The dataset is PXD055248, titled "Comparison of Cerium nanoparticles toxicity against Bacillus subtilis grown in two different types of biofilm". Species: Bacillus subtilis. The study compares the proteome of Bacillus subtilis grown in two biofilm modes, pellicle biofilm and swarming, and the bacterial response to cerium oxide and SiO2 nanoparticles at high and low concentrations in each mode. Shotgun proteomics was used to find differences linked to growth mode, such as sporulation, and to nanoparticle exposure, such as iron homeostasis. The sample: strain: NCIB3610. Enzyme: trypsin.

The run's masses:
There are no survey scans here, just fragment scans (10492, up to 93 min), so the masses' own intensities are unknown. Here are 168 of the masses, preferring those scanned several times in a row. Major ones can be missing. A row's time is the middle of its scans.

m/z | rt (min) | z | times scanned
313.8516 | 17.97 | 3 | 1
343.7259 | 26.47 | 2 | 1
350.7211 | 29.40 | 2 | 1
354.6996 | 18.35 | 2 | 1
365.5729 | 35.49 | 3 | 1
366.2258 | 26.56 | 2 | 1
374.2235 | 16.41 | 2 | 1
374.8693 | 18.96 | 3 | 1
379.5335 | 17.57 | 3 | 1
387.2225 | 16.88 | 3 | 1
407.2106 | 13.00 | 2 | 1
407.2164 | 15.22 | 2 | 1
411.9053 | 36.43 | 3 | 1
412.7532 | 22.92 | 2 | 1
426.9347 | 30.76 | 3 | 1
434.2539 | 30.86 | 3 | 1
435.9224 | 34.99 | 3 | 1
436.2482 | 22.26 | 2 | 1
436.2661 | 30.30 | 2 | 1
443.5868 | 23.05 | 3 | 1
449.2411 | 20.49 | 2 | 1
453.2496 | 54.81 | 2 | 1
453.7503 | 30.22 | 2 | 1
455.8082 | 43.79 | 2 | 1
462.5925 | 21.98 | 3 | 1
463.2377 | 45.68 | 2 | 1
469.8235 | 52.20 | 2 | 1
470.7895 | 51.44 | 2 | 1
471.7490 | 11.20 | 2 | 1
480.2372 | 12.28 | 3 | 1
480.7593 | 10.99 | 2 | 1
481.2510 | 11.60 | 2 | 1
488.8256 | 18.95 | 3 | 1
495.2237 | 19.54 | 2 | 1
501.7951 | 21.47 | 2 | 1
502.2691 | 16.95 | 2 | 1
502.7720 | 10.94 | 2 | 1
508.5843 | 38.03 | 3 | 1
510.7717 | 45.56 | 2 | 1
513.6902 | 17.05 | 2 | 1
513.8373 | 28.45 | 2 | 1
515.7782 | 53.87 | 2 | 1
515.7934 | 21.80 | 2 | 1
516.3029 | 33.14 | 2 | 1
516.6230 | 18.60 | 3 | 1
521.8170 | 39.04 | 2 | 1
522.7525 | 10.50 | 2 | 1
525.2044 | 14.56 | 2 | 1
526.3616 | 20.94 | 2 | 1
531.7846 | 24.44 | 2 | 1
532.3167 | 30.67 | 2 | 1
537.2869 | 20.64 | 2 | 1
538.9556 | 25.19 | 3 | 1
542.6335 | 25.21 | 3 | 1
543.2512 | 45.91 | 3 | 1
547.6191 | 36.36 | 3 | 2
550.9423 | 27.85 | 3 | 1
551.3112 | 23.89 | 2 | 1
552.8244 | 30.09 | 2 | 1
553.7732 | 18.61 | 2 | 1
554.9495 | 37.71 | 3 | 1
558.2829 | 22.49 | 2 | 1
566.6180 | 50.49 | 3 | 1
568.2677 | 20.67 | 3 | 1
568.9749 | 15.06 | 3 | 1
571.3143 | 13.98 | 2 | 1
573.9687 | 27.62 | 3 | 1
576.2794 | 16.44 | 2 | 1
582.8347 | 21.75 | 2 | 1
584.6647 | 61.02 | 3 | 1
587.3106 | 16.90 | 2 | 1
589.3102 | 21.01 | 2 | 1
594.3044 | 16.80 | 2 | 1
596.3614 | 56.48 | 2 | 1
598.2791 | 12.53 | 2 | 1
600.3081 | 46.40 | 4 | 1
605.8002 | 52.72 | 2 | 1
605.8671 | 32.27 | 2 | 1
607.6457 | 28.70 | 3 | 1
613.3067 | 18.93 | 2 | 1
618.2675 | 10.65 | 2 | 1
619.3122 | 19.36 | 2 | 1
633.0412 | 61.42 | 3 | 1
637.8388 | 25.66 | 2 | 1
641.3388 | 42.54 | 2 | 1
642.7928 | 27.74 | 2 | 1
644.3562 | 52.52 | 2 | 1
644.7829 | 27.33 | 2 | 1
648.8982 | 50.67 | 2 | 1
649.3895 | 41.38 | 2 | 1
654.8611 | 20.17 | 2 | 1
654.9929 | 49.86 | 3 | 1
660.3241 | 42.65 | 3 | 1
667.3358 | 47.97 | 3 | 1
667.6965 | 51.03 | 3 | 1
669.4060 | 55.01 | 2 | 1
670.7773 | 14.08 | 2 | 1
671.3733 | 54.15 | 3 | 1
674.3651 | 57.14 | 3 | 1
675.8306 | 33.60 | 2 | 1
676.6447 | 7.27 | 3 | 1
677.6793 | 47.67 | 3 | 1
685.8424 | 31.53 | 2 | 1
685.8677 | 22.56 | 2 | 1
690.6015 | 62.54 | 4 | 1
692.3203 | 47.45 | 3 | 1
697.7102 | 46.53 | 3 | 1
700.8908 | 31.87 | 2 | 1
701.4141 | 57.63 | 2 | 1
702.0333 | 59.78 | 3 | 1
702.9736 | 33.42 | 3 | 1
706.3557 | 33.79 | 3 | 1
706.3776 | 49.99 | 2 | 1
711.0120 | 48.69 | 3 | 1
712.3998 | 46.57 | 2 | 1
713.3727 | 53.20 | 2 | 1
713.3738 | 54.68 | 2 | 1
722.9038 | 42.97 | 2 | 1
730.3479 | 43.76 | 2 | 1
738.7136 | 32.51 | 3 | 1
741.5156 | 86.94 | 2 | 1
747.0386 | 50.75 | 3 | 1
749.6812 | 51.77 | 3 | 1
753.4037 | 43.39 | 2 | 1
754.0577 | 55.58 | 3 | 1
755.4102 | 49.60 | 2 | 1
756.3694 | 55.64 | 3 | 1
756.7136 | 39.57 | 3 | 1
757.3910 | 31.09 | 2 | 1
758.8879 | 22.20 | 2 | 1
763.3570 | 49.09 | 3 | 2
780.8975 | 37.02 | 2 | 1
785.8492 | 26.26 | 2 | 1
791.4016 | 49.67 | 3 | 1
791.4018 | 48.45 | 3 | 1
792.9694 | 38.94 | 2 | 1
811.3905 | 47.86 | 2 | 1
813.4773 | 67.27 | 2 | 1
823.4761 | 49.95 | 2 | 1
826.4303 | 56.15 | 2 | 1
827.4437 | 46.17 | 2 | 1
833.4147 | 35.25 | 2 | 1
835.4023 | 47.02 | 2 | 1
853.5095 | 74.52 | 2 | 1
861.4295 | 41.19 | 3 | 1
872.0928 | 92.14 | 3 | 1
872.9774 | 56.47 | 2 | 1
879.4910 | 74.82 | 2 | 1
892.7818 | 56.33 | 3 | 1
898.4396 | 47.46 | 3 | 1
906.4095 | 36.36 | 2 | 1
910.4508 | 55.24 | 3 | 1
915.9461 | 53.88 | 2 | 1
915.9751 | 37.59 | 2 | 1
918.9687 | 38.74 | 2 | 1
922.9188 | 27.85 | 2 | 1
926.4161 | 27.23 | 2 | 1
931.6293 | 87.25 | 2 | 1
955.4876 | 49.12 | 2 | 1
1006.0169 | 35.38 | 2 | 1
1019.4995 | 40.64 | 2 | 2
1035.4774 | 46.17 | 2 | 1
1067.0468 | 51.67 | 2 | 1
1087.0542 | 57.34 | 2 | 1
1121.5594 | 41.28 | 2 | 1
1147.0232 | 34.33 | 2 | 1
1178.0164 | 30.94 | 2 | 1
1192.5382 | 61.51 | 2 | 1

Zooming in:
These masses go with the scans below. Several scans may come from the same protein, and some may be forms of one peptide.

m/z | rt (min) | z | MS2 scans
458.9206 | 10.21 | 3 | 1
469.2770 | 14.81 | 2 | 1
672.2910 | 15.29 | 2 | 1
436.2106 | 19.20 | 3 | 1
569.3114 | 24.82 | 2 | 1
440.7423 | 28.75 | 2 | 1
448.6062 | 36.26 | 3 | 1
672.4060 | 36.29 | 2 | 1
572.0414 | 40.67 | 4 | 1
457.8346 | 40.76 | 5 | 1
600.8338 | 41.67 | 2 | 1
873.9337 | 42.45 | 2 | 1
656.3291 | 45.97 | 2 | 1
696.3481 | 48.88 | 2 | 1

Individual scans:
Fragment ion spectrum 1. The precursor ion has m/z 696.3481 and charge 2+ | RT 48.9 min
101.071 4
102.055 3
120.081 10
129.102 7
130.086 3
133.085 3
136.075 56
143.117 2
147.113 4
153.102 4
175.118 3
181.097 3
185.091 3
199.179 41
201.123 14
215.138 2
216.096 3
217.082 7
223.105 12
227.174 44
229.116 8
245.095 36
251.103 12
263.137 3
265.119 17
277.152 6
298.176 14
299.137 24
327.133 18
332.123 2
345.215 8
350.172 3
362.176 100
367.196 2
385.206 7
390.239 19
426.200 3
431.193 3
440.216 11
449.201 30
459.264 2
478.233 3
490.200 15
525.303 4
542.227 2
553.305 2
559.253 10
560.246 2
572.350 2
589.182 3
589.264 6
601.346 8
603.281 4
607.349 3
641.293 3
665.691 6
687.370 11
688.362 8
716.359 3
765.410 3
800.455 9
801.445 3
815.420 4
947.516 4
Candidates, best first:
1) LLYYYVQSPM[Oxidation]V: 99%
From: Putative aminopeptidase YhfE (yhfE, O07603)
Identified fragments: Imm-Q at 101.071, Imm-Y at 136.075, int(SP) at 185.091, a2 at 199.179, y2-CH4SO at 201.123, int(QS) at 216.096, b2 at 227.174, int(PM[Oxidation]) at 245.095, int(YV) at 263.137, y2 at 265.119, int(LY) at 277.152, y3-CH4SO at 298.176, int(YY-CO) at 299.137, int(YY) at 327.133, int(SPM[Oxidation]) at 332.123, y3 at 362.176, y4-CH4SO at 385.206, b3 at 390.239, int(YYV) at 426.200, y4-H2O at 431.193, int(LYY) at 440.216, y4 at 449.201, a4 at 525.303, b4 at 553.305, y5-H2O at 559.253, y5-NH3 at 560.246, int(YYYV) at 589.264, int(LYYY) at 603.281, a5 at 688.362, b5 at 716.359, b6 at 815.420

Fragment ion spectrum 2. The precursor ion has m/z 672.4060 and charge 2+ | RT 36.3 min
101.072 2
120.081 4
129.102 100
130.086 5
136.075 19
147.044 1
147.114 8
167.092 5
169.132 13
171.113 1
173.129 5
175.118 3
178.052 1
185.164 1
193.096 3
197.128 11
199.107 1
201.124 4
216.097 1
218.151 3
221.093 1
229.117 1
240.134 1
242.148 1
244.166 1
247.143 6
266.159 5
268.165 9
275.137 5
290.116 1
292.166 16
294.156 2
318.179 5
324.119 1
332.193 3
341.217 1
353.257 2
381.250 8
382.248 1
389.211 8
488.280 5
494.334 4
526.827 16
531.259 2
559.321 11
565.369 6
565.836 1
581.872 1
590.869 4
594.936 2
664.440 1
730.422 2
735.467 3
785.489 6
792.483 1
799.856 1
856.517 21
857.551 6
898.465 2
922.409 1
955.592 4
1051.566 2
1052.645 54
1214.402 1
Candidates, best first:
1) YKPVALLAVAGGGK: 99%
From: FMN-dependent NADPH-azoreductase (azr, O07529)
Identified fragments: y1-H2O at 129.102, y1-NH3 at 130.086, Imm-Y at 136.075, y1 at 147.114, int(PV-CO) at 169.132, int(VA) at 171.113, int(PV) at 197.128, int(AVA) at 242.148, int(PVA) at 268.165, b2-NH3 at 275.137, b2 at 292.166, y4 at 318.179, int(PVAL) at 381.250, b3 at 389.211, b4 at 488.280, int(PVALL) at 494.334, y12^2+ at 526.827, b5 at 559.321, int(PVALLA) at 565.369, y13^2+ at 590.869, b7 at 785.489, b8 at 856.517, b9 at 955.592, y12 at 1052.645

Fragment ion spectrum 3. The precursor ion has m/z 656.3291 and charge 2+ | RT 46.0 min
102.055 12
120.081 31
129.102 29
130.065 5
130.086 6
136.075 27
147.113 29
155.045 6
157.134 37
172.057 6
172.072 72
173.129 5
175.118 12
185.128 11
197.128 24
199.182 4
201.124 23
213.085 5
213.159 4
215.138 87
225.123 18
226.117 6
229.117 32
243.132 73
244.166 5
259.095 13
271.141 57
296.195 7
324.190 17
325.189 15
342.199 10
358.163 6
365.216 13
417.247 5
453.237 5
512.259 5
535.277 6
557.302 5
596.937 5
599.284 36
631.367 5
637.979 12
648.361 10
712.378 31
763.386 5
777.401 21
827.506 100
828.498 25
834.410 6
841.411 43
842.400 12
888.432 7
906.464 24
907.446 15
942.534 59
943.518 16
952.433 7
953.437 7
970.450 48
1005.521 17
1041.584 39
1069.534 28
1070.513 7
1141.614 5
Candidates, best first:
1) ELVEELSM[Oxidation]FAK: 99%
From: FMN-dependent NADPH-azoreductase (azr, O07529)
Identified fragments: a1 at 102.055, Imm-F at 120.081, y1-H2O at 129.102, y1-NH3 at 130.086, y1 at 147.113, y2-NH3 at 201.124, a2 at 215.138, b2-H2O at 225.123, b2 at 243.132, b3-H2O at 324.190, b3 at 342.199, int(VEE) at 358.163, y3 at 365.216, b4-H2O at 453.237, y4 at 512.259, y5 at 599.284, y6 at 712.378, y7 at 841.411, y8-H2O at 952.433, y8-NH3 at 953.437, y8 at 970.450, y9-CH4SO at 1005.521, y9 at 1069.534

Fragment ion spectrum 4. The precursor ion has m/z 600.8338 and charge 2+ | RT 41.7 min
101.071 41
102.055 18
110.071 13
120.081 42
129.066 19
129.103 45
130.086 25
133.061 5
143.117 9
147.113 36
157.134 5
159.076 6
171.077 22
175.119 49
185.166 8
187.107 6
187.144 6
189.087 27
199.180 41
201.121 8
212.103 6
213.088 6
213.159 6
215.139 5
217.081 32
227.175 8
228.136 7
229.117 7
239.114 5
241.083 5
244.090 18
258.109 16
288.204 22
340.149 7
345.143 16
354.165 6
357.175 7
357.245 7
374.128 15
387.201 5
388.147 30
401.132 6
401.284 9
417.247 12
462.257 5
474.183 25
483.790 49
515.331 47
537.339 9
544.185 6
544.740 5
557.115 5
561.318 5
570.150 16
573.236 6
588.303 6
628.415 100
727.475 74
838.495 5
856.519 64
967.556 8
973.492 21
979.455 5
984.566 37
Candidates, best first:
1) TDQEVLNILR: 99%
From: Uncharacterized protein YdhJ (ydhJ, O05502)
Identified fragments: Imm-Q at 101.071, Imm-E at 102.055, y1 at 175.119, int(VL-CO) at 185.166, a2 at 189.087, int(IL-CO) at 199.180, int(EV-CO) at 201.121, int(VL) at 213.159, b2 at 217.081, int(IL) at 227.175, int(LN) at 228.136, int(EV) at 229.117, int(DQ) at 244.090, int(QE) at 258.109, y2 at 288.204, b3 at 345.143, int(QEV) at 357.175, y3 at 401.284, b4 at 474.183, y8-H2O^2+ at 483.790, y4 at 515.331, y5 at 628.415, y6 at 727.475, y7 at 856.519, y8-NH3 at 967.556, y8 at 984.566

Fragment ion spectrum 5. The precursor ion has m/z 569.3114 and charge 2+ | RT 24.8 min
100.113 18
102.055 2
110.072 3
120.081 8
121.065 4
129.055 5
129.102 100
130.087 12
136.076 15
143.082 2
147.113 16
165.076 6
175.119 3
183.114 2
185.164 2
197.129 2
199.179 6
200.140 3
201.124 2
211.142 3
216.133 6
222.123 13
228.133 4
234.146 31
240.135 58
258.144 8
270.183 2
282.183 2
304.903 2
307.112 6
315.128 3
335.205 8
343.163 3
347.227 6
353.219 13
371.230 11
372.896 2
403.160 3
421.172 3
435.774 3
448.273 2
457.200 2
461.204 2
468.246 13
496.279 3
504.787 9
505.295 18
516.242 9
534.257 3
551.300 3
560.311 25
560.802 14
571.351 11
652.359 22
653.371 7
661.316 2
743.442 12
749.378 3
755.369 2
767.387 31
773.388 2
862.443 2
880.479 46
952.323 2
Candidates, best first:
1) EKLDFGTISK: 99%
From: Sporulation-specific transcription factor SpoVIF (spoVIF, O31625)
Identified fragments: a1 at 102.055, Imm-F at 120.081, y1-H2O at 129.102, y1-NH3 at 130.087, y1 at 147.113, int(IS-H2O) at 183.114, int(IS) at 201.124, y2-H2O at 216.133, y2 at 234.146, b2-H2O at 240.135, b2 at 258.144, y3 at 347.227, b3-H2O at 353.219, b3 at 371.230, int(DFGT) at 421.172, y4 at 448.273, b4-H2O at 468.246, y9-NH3^2+ at 496.279, y9^2+ at 504.787, y5 at 505.295, precursor-H2O^2+ at 560.311, precursor-NH3^2+ at 560.802, y6 at 652.359, y7-H2O at 749.378, y7 at 767.387, b7-H2O at 773.388, y8 at 880.479

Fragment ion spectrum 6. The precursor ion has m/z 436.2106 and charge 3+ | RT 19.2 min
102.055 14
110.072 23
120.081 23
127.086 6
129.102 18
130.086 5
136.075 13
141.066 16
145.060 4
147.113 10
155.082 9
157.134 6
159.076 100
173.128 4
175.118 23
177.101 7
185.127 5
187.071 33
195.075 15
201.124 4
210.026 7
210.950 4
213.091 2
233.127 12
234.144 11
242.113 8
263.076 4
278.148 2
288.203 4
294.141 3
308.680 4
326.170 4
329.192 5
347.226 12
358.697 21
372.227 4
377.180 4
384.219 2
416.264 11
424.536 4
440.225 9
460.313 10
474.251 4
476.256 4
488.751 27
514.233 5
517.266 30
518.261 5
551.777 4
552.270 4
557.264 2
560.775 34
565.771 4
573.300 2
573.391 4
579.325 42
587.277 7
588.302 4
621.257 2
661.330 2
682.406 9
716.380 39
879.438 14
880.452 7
Candidates, best first:
1) DASGPYHYQLR: 99%
From: Putative aminopeptidase YhfE (yhfE, O07603)
Identified fragments: Imm-H at 110.072, int(GP-CO) at 127.086, Imm-Y at 136.075, int(SG) at 145.060, int(GP) at 155.082, a2 at 159.076, y1 at 175.118, b2 at 187.071, int(SGP) at 242.113, y2 at 288.203, y5^2+ at 358.697, y3 at 416.264, y6^2+ at 440.225, y7^2+ at 488.751, y8^2+ at 517.266, y9-H2O^2+ at 551.777, y9-NH3^2+ at 552.270, y9^2+ at 560.775, y4 at 579.325, y5 at 716.380, y6 at 879.438

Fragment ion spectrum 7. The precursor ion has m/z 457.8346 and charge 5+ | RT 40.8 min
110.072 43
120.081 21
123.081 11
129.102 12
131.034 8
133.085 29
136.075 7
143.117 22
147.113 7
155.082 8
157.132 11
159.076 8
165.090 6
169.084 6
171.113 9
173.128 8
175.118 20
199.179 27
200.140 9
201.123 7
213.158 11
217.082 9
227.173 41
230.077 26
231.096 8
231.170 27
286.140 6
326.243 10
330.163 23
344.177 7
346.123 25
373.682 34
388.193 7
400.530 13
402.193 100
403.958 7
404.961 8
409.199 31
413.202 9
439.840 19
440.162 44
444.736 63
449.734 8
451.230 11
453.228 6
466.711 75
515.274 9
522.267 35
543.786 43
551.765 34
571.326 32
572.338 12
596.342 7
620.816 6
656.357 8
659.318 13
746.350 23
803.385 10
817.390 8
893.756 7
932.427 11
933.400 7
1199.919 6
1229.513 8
Candidates, best first:
1) SGHDIVHGLIGPGIDASHAFER: 99%
From: Putative aminopeptidase YhfE (yhfE, O07603)
Identified fragments: Imm-H at 110.072, Imm-F at 120.081, int(GL-CO) at 143.117, int(GP) at 155.082, int(AS) at 159.076, int(GL) at 171.113, y1 at 175.118, int(LI-CO) at 199.179, int(IV) at 213.158, int(LI) at 227.173, int(GID) at 286.140, y5^2+ at 330.163, b7^2+ at 373.682, y11^3+ at 400.530, b8^2+ at 402.193, y7^2+ at 409.199, b9-H2O^2+ at 449.734, y3 at 451.230, y8^2+ at 466.711, b10^2+ at 515.274, y4 at 522.267, b11^2+ at 543.786, y10^2+ at 551.765, b13^2+ at 620.816, y5 at 659.318, b7 at 746.350, b8 at 803.385, y7 at 817.390, y8 at 932.427

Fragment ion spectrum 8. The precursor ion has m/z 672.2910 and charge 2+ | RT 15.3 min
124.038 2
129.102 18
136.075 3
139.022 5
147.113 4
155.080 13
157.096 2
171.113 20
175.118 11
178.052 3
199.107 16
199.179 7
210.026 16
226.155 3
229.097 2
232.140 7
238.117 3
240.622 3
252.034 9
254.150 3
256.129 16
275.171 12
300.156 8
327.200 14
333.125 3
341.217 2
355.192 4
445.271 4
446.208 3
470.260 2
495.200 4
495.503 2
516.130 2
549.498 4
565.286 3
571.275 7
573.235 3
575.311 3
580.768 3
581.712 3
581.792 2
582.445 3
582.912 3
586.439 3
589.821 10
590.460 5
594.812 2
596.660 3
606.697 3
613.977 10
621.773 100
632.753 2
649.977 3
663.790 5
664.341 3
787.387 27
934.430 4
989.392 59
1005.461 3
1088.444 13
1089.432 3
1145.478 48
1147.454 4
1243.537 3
Candidates, best first: unknown

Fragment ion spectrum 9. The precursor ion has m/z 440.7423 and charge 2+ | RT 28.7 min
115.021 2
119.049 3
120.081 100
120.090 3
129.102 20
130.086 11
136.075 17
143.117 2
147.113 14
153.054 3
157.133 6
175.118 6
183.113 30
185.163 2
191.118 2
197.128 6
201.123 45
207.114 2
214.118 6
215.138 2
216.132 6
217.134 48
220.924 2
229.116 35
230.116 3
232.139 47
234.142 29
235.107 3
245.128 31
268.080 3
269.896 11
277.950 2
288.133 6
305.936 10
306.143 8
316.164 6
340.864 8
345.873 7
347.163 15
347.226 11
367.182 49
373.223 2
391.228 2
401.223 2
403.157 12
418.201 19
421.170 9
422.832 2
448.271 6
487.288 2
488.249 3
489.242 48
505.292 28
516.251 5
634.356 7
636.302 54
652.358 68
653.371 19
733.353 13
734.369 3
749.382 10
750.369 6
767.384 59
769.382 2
Against scan 5, this peptide measures about 257.14 Da lighter. Shared peaks include scan 5's y1, y2, y3, y4, y5, y6 and y7.
Candidates, best first:
1) LDFGTISK: 99%
From: Sporulation-specific transcription factor SpoVIF (spoVIF, O31625)
Identified fragments: Imm-F at 120.081, y1-H2O at 129.102, y1-NH3 at 130.086, y1 at 147.113, int(TI-H2O) at 197.128, a2 at 201.123, int(TI) at 215.138, y2-H2O at 216.132, b2 at 229.116, y2 at 234.142, int(FGT-H2O) at 288.133, int(FGT) at 306.143, y3 at 347.226, int(DFGT) at 421.170, y4 at 448.271, y5-H2O at 487.288, y5 at 505.292, y6-H2O at 634.356, y6 at 652.358, b7 at 734.369, y7-H2O at 749.382, y7 at 767.384

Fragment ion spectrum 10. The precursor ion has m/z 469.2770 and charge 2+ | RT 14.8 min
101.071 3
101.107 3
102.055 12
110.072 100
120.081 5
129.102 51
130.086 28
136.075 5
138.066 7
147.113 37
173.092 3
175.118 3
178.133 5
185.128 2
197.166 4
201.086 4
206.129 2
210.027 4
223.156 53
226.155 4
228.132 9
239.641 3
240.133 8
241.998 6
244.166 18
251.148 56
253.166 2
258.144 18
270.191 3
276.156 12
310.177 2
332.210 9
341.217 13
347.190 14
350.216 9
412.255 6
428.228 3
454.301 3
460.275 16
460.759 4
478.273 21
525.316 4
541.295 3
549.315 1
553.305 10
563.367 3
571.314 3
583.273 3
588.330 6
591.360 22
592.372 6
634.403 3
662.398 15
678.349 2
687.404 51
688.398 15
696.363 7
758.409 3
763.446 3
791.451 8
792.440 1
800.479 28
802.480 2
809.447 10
Candidates, best first:
1) HLVQLAEK: 99%
From: Putative aminopeptidase YhfE (yhfE, O07603)
Identified fragments: Imm-Q at 101.071, Imm-K at 101.107, Imm-E at 102.055, Imm-H at 110.072, y1-H2O at 129.102, y1-NH3 at 130.086, y1 at 147.113, int(AE-CO) at 173.092, int(LA) at 185.128, int(AE) at 201.086, a2 at 223.156, int(VQ) at 228.132, b4^2+ at 239.641, b2 at 251.148, y2-H2O at 258.144, y2 at 276.156, b3-H2O at 332.210, int(LVQ) at 341.217, y3 at 347.190, b3 at 350.216, int(VQLA) at 412.255, int(LVQL) at 454.301, y4 at 460.275, precursor-NH3^2+ at 460.759, b4 at 478.273, a5 at 563.367, y5-NH3 at 571.314, y5 at 588.330, b5 at 591.360, a6 at 634.403, b6 at 662.398, y6 at 687.404, a7 at 763.446, b7 at 791.451, y7 at 800.479

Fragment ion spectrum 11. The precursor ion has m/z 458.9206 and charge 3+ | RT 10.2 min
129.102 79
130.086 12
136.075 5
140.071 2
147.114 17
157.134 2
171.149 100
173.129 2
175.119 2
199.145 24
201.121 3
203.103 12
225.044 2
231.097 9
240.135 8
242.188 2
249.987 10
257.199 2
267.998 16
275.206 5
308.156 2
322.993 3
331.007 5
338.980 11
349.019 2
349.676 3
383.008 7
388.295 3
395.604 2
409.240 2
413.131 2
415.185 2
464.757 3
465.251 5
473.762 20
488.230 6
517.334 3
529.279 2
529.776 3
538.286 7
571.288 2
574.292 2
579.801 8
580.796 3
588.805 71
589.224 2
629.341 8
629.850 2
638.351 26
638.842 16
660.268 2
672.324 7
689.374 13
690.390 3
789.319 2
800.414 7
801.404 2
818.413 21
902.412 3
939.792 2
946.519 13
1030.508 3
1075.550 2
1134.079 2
Candidates, best first:
1) VVTEKEGDELKK: 99%
From: Putative RNase YutE (yutE, O32126)
Identified fragments: y1-H2O at 129.102, y1-NH3 at 130.086, y1 at 147.114, a2 at 171.149, int(VT-CO) at 173.129, b2 at 199.145, int(VT) at 201.121, int(TE-CO) at 203.103, int(TE) at 231.097, int(LK) at 242.188, y2-H2O at 257.199, y2 at 275.206, y3 at 388.295, y8-H2O^2+ at 464.757, y8-NH3^2+ at 465.251, y8^2+ at 473.762, y4 at 517.334, y9-H2O^2+ at 529.279, y9-NH3^2+ at 529.776, y9^2+ at 538.286, y10-H2O^2+ at 579.801, y10^2+ at 588.805, y11-H2O^2+ at 629.341, y11^2+ at 638.351, y6 at 689.374, y7-H2O at 800.414, y7-NH3 at 801.404, y7 at 818.413, y8 at 946.519, y9 at 1075.550

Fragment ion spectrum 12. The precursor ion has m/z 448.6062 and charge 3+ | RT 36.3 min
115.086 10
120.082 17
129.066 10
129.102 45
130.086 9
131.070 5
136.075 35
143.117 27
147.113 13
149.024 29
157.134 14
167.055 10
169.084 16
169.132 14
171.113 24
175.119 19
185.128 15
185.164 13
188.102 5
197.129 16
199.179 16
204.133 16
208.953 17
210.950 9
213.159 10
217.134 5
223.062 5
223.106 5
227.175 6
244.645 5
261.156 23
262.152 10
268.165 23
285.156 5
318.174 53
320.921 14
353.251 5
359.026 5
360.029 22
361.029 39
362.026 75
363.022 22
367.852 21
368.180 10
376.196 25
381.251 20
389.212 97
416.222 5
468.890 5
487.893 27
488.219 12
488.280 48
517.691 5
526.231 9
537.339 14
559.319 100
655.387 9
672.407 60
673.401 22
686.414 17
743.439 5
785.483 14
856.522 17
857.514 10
Same neutral mass as scan 2, in a different charge state and at about the same time. Recurring here: scan 2's b3, b4, b5, b7, b8, y1 and y4.
Candidates, best first:
1) YKPVALLAVAGGGK: 99%
From: FMN-dependent NADPH-azoreductase (azr, O07529)
Identified fragments: y1-H2O at 129.102, y1-NH3 at 130.086, Imm-Y at 136.075, y1 at 147.113, y2 at 204.133, b4^2+ at 244.645, y3 at 261.156, int(PVA) at 268.165, int(VAGG) at 285.156, y4 at 318.174, b3 at 389.212, b4 at 488.280, b5 at 559.319, b6-NH3 at 655.387, b6 at 672.407, b7 at 785.483, b8 at 856.522

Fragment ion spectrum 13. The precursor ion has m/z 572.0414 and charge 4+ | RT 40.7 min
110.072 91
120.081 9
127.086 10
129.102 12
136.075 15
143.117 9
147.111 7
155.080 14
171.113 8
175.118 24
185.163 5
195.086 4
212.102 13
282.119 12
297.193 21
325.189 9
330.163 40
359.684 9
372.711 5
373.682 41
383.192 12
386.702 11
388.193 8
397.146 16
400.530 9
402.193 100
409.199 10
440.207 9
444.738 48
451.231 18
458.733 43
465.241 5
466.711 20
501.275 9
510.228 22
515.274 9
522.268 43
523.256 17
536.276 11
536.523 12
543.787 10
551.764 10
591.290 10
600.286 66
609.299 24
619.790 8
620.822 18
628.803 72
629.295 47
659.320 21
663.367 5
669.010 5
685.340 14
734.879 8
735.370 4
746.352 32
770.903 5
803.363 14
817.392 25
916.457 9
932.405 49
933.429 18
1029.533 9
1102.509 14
Same neutral mass as scan 7, at another charge and at about the same time. Recurring here: that scan's y4, y5, y5^2+, y7, y7^2+, y8^2+, y10^2+ and y11^3+.
Candidates, best first:
1) SGHDIVHGLIGPGIDASHAFER: 99%
From: Putative aminopeptidase YhfE (yhfE, O07603)
Identified fragments: Imm-H at 110.072, Imm-F at 120.081, int(GP-CO) at 127.086, int(GL-CO) at 143.117, int(GP) at 155.080, int(GL) at 171.113, y1 at 175.118, int(GH) at 195.086, int(GPG) at 212.102, b3 at 282.119, y5^2+ at 330.163, b7^2+ at 373.682, int(PGID) at 383.192, b4 at 397.146, y11^3+ at 400.530, b8^2+ at 402.193, y7^2+ at 409.199, y3 at 451.231, b9^2+ at 458.733, int(HDIV) at 465.241, y8^2+ at 466.711, b5 at 510.228, b10^2+ at 515.274, y4 at 522.268, y9^2+ at 523.256, b11^2+ at 543.787, y10^2+ at 551.764, b6-H2O at 591.290, y11^2+ at 600.286, b6 at 609.299, y12-H2O^2+ at 619.790, b13^2+ at 620.822, y12^2+ at 628.803, y5 at 659.320, y13^2+ at 685.340, b15^2+ at 734.879, b7 at 746.352, b8 at 803.363, y7 at 817.392, b9 at 916.457, y8 at 932.405, b10 at 1029.533, y10 at 1102.509

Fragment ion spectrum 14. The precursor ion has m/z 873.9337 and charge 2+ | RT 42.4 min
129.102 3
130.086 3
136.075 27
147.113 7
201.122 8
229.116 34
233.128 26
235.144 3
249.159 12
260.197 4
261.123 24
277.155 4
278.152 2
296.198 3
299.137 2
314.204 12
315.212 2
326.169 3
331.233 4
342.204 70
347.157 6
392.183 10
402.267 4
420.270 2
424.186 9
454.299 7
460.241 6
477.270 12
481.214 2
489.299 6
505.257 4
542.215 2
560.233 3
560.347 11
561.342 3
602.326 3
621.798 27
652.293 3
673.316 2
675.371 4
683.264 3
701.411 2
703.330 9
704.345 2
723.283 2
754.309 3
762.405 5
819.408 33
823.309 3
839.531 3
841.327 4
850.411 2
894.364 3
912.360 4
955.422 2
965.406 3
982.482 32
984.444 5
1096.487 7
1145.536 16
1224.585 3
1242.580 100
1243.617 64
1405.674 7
Candidates, best first:
1) LDIYPYYGSDASAAIK: 99%
From: Putative aminopeptidase YhfE (yhfE, O07603)
Identified fragments: y1-H2O at 129.102, y1-NH3 at 130.086, Imm-Y at 136.075, y1 at 147.113, a2 at 201.122, b2 at 229.116, int(YP-CO) at 233.128, int(IY-CO) at 249.159, y2 at 260.197, int(YP) at 261.123, int(IY) at 277.155, a3 at 314.204, y3 at 331.233, b3 at 342.204, int(DIY) at 392.183, y4 at 402.267, int(YPY) at 424.186, a4 at 477.270, y5 at 489.299, b4 at 505.257, y6 at 560.347, b5 at 602.326, y12^2+ at 621.798, y7 at 675.371, int(PYYGSD) at 683.264, y13^2+ at 703.330, y8 at 762.405, y9 at 819.408, y10 at 982.482, y11 at 1145.536, y12-H2O at 1224.585, y12 at 1242.580, y13 at 1405.674

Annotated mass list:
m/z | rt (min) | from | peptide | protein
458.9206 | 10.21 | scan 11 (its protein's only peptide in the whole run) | VVTEKEGDELKK | yutE (rests on one peptide)
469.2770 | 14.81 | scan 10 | HLVQLAEK | yhfE
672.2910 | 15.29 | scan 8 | no label | -
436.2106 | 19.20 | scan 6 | DASGPYHYQLR | yhfE
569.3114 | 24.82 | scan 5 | EKLDFGTISK | spoVIF
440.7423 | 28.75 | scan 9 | LDFGTISK | spoVIF
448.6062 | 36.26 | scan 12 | YKPVALLAVAGGGK | azr
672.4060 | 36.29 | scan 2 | YKPVALLAVAGGGK | azr
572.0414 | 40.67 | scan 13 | SGHDIVHGLIGPGIDASHAFER | yhfE
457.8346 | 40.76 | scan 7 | SGHDIVHGLIGPGIDASHAFER | yhfE
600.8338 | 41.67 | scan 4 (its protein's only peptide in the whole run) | TDQEVLNILR | ydhJ (rests on one peptide)
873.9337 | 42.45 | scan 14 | LDIYPYYGSDASAAIK | yhfE
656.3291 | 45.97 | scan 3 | ELVEELSM[Oxidation]FAK | azr
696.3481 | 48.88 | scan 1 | LLYYYVQSPM[Oxidation]V | yhfE

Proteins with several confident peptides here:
- Scans 1, 6, 7, 10, 13 and 14: 5 peptides of Putative aminopeptidase YhfE (yhfE, O07603). These scans cover residues 261-271, 273-280, 287-324 and 336-346 of its 346 residues.
- Scans 2, 3 and 12: 2 peptides of FMN-dependent NADPH-azoreductase (azr, O07529). These scans cover residues 96-109 and 158-168 of its 174 residues.
- Scans 5 and 9: 2 peptides of Sporulation-specific transcription factor SpoVIF (spoVIF, O31625). These scans cover residues 70-79 of its 84 residues.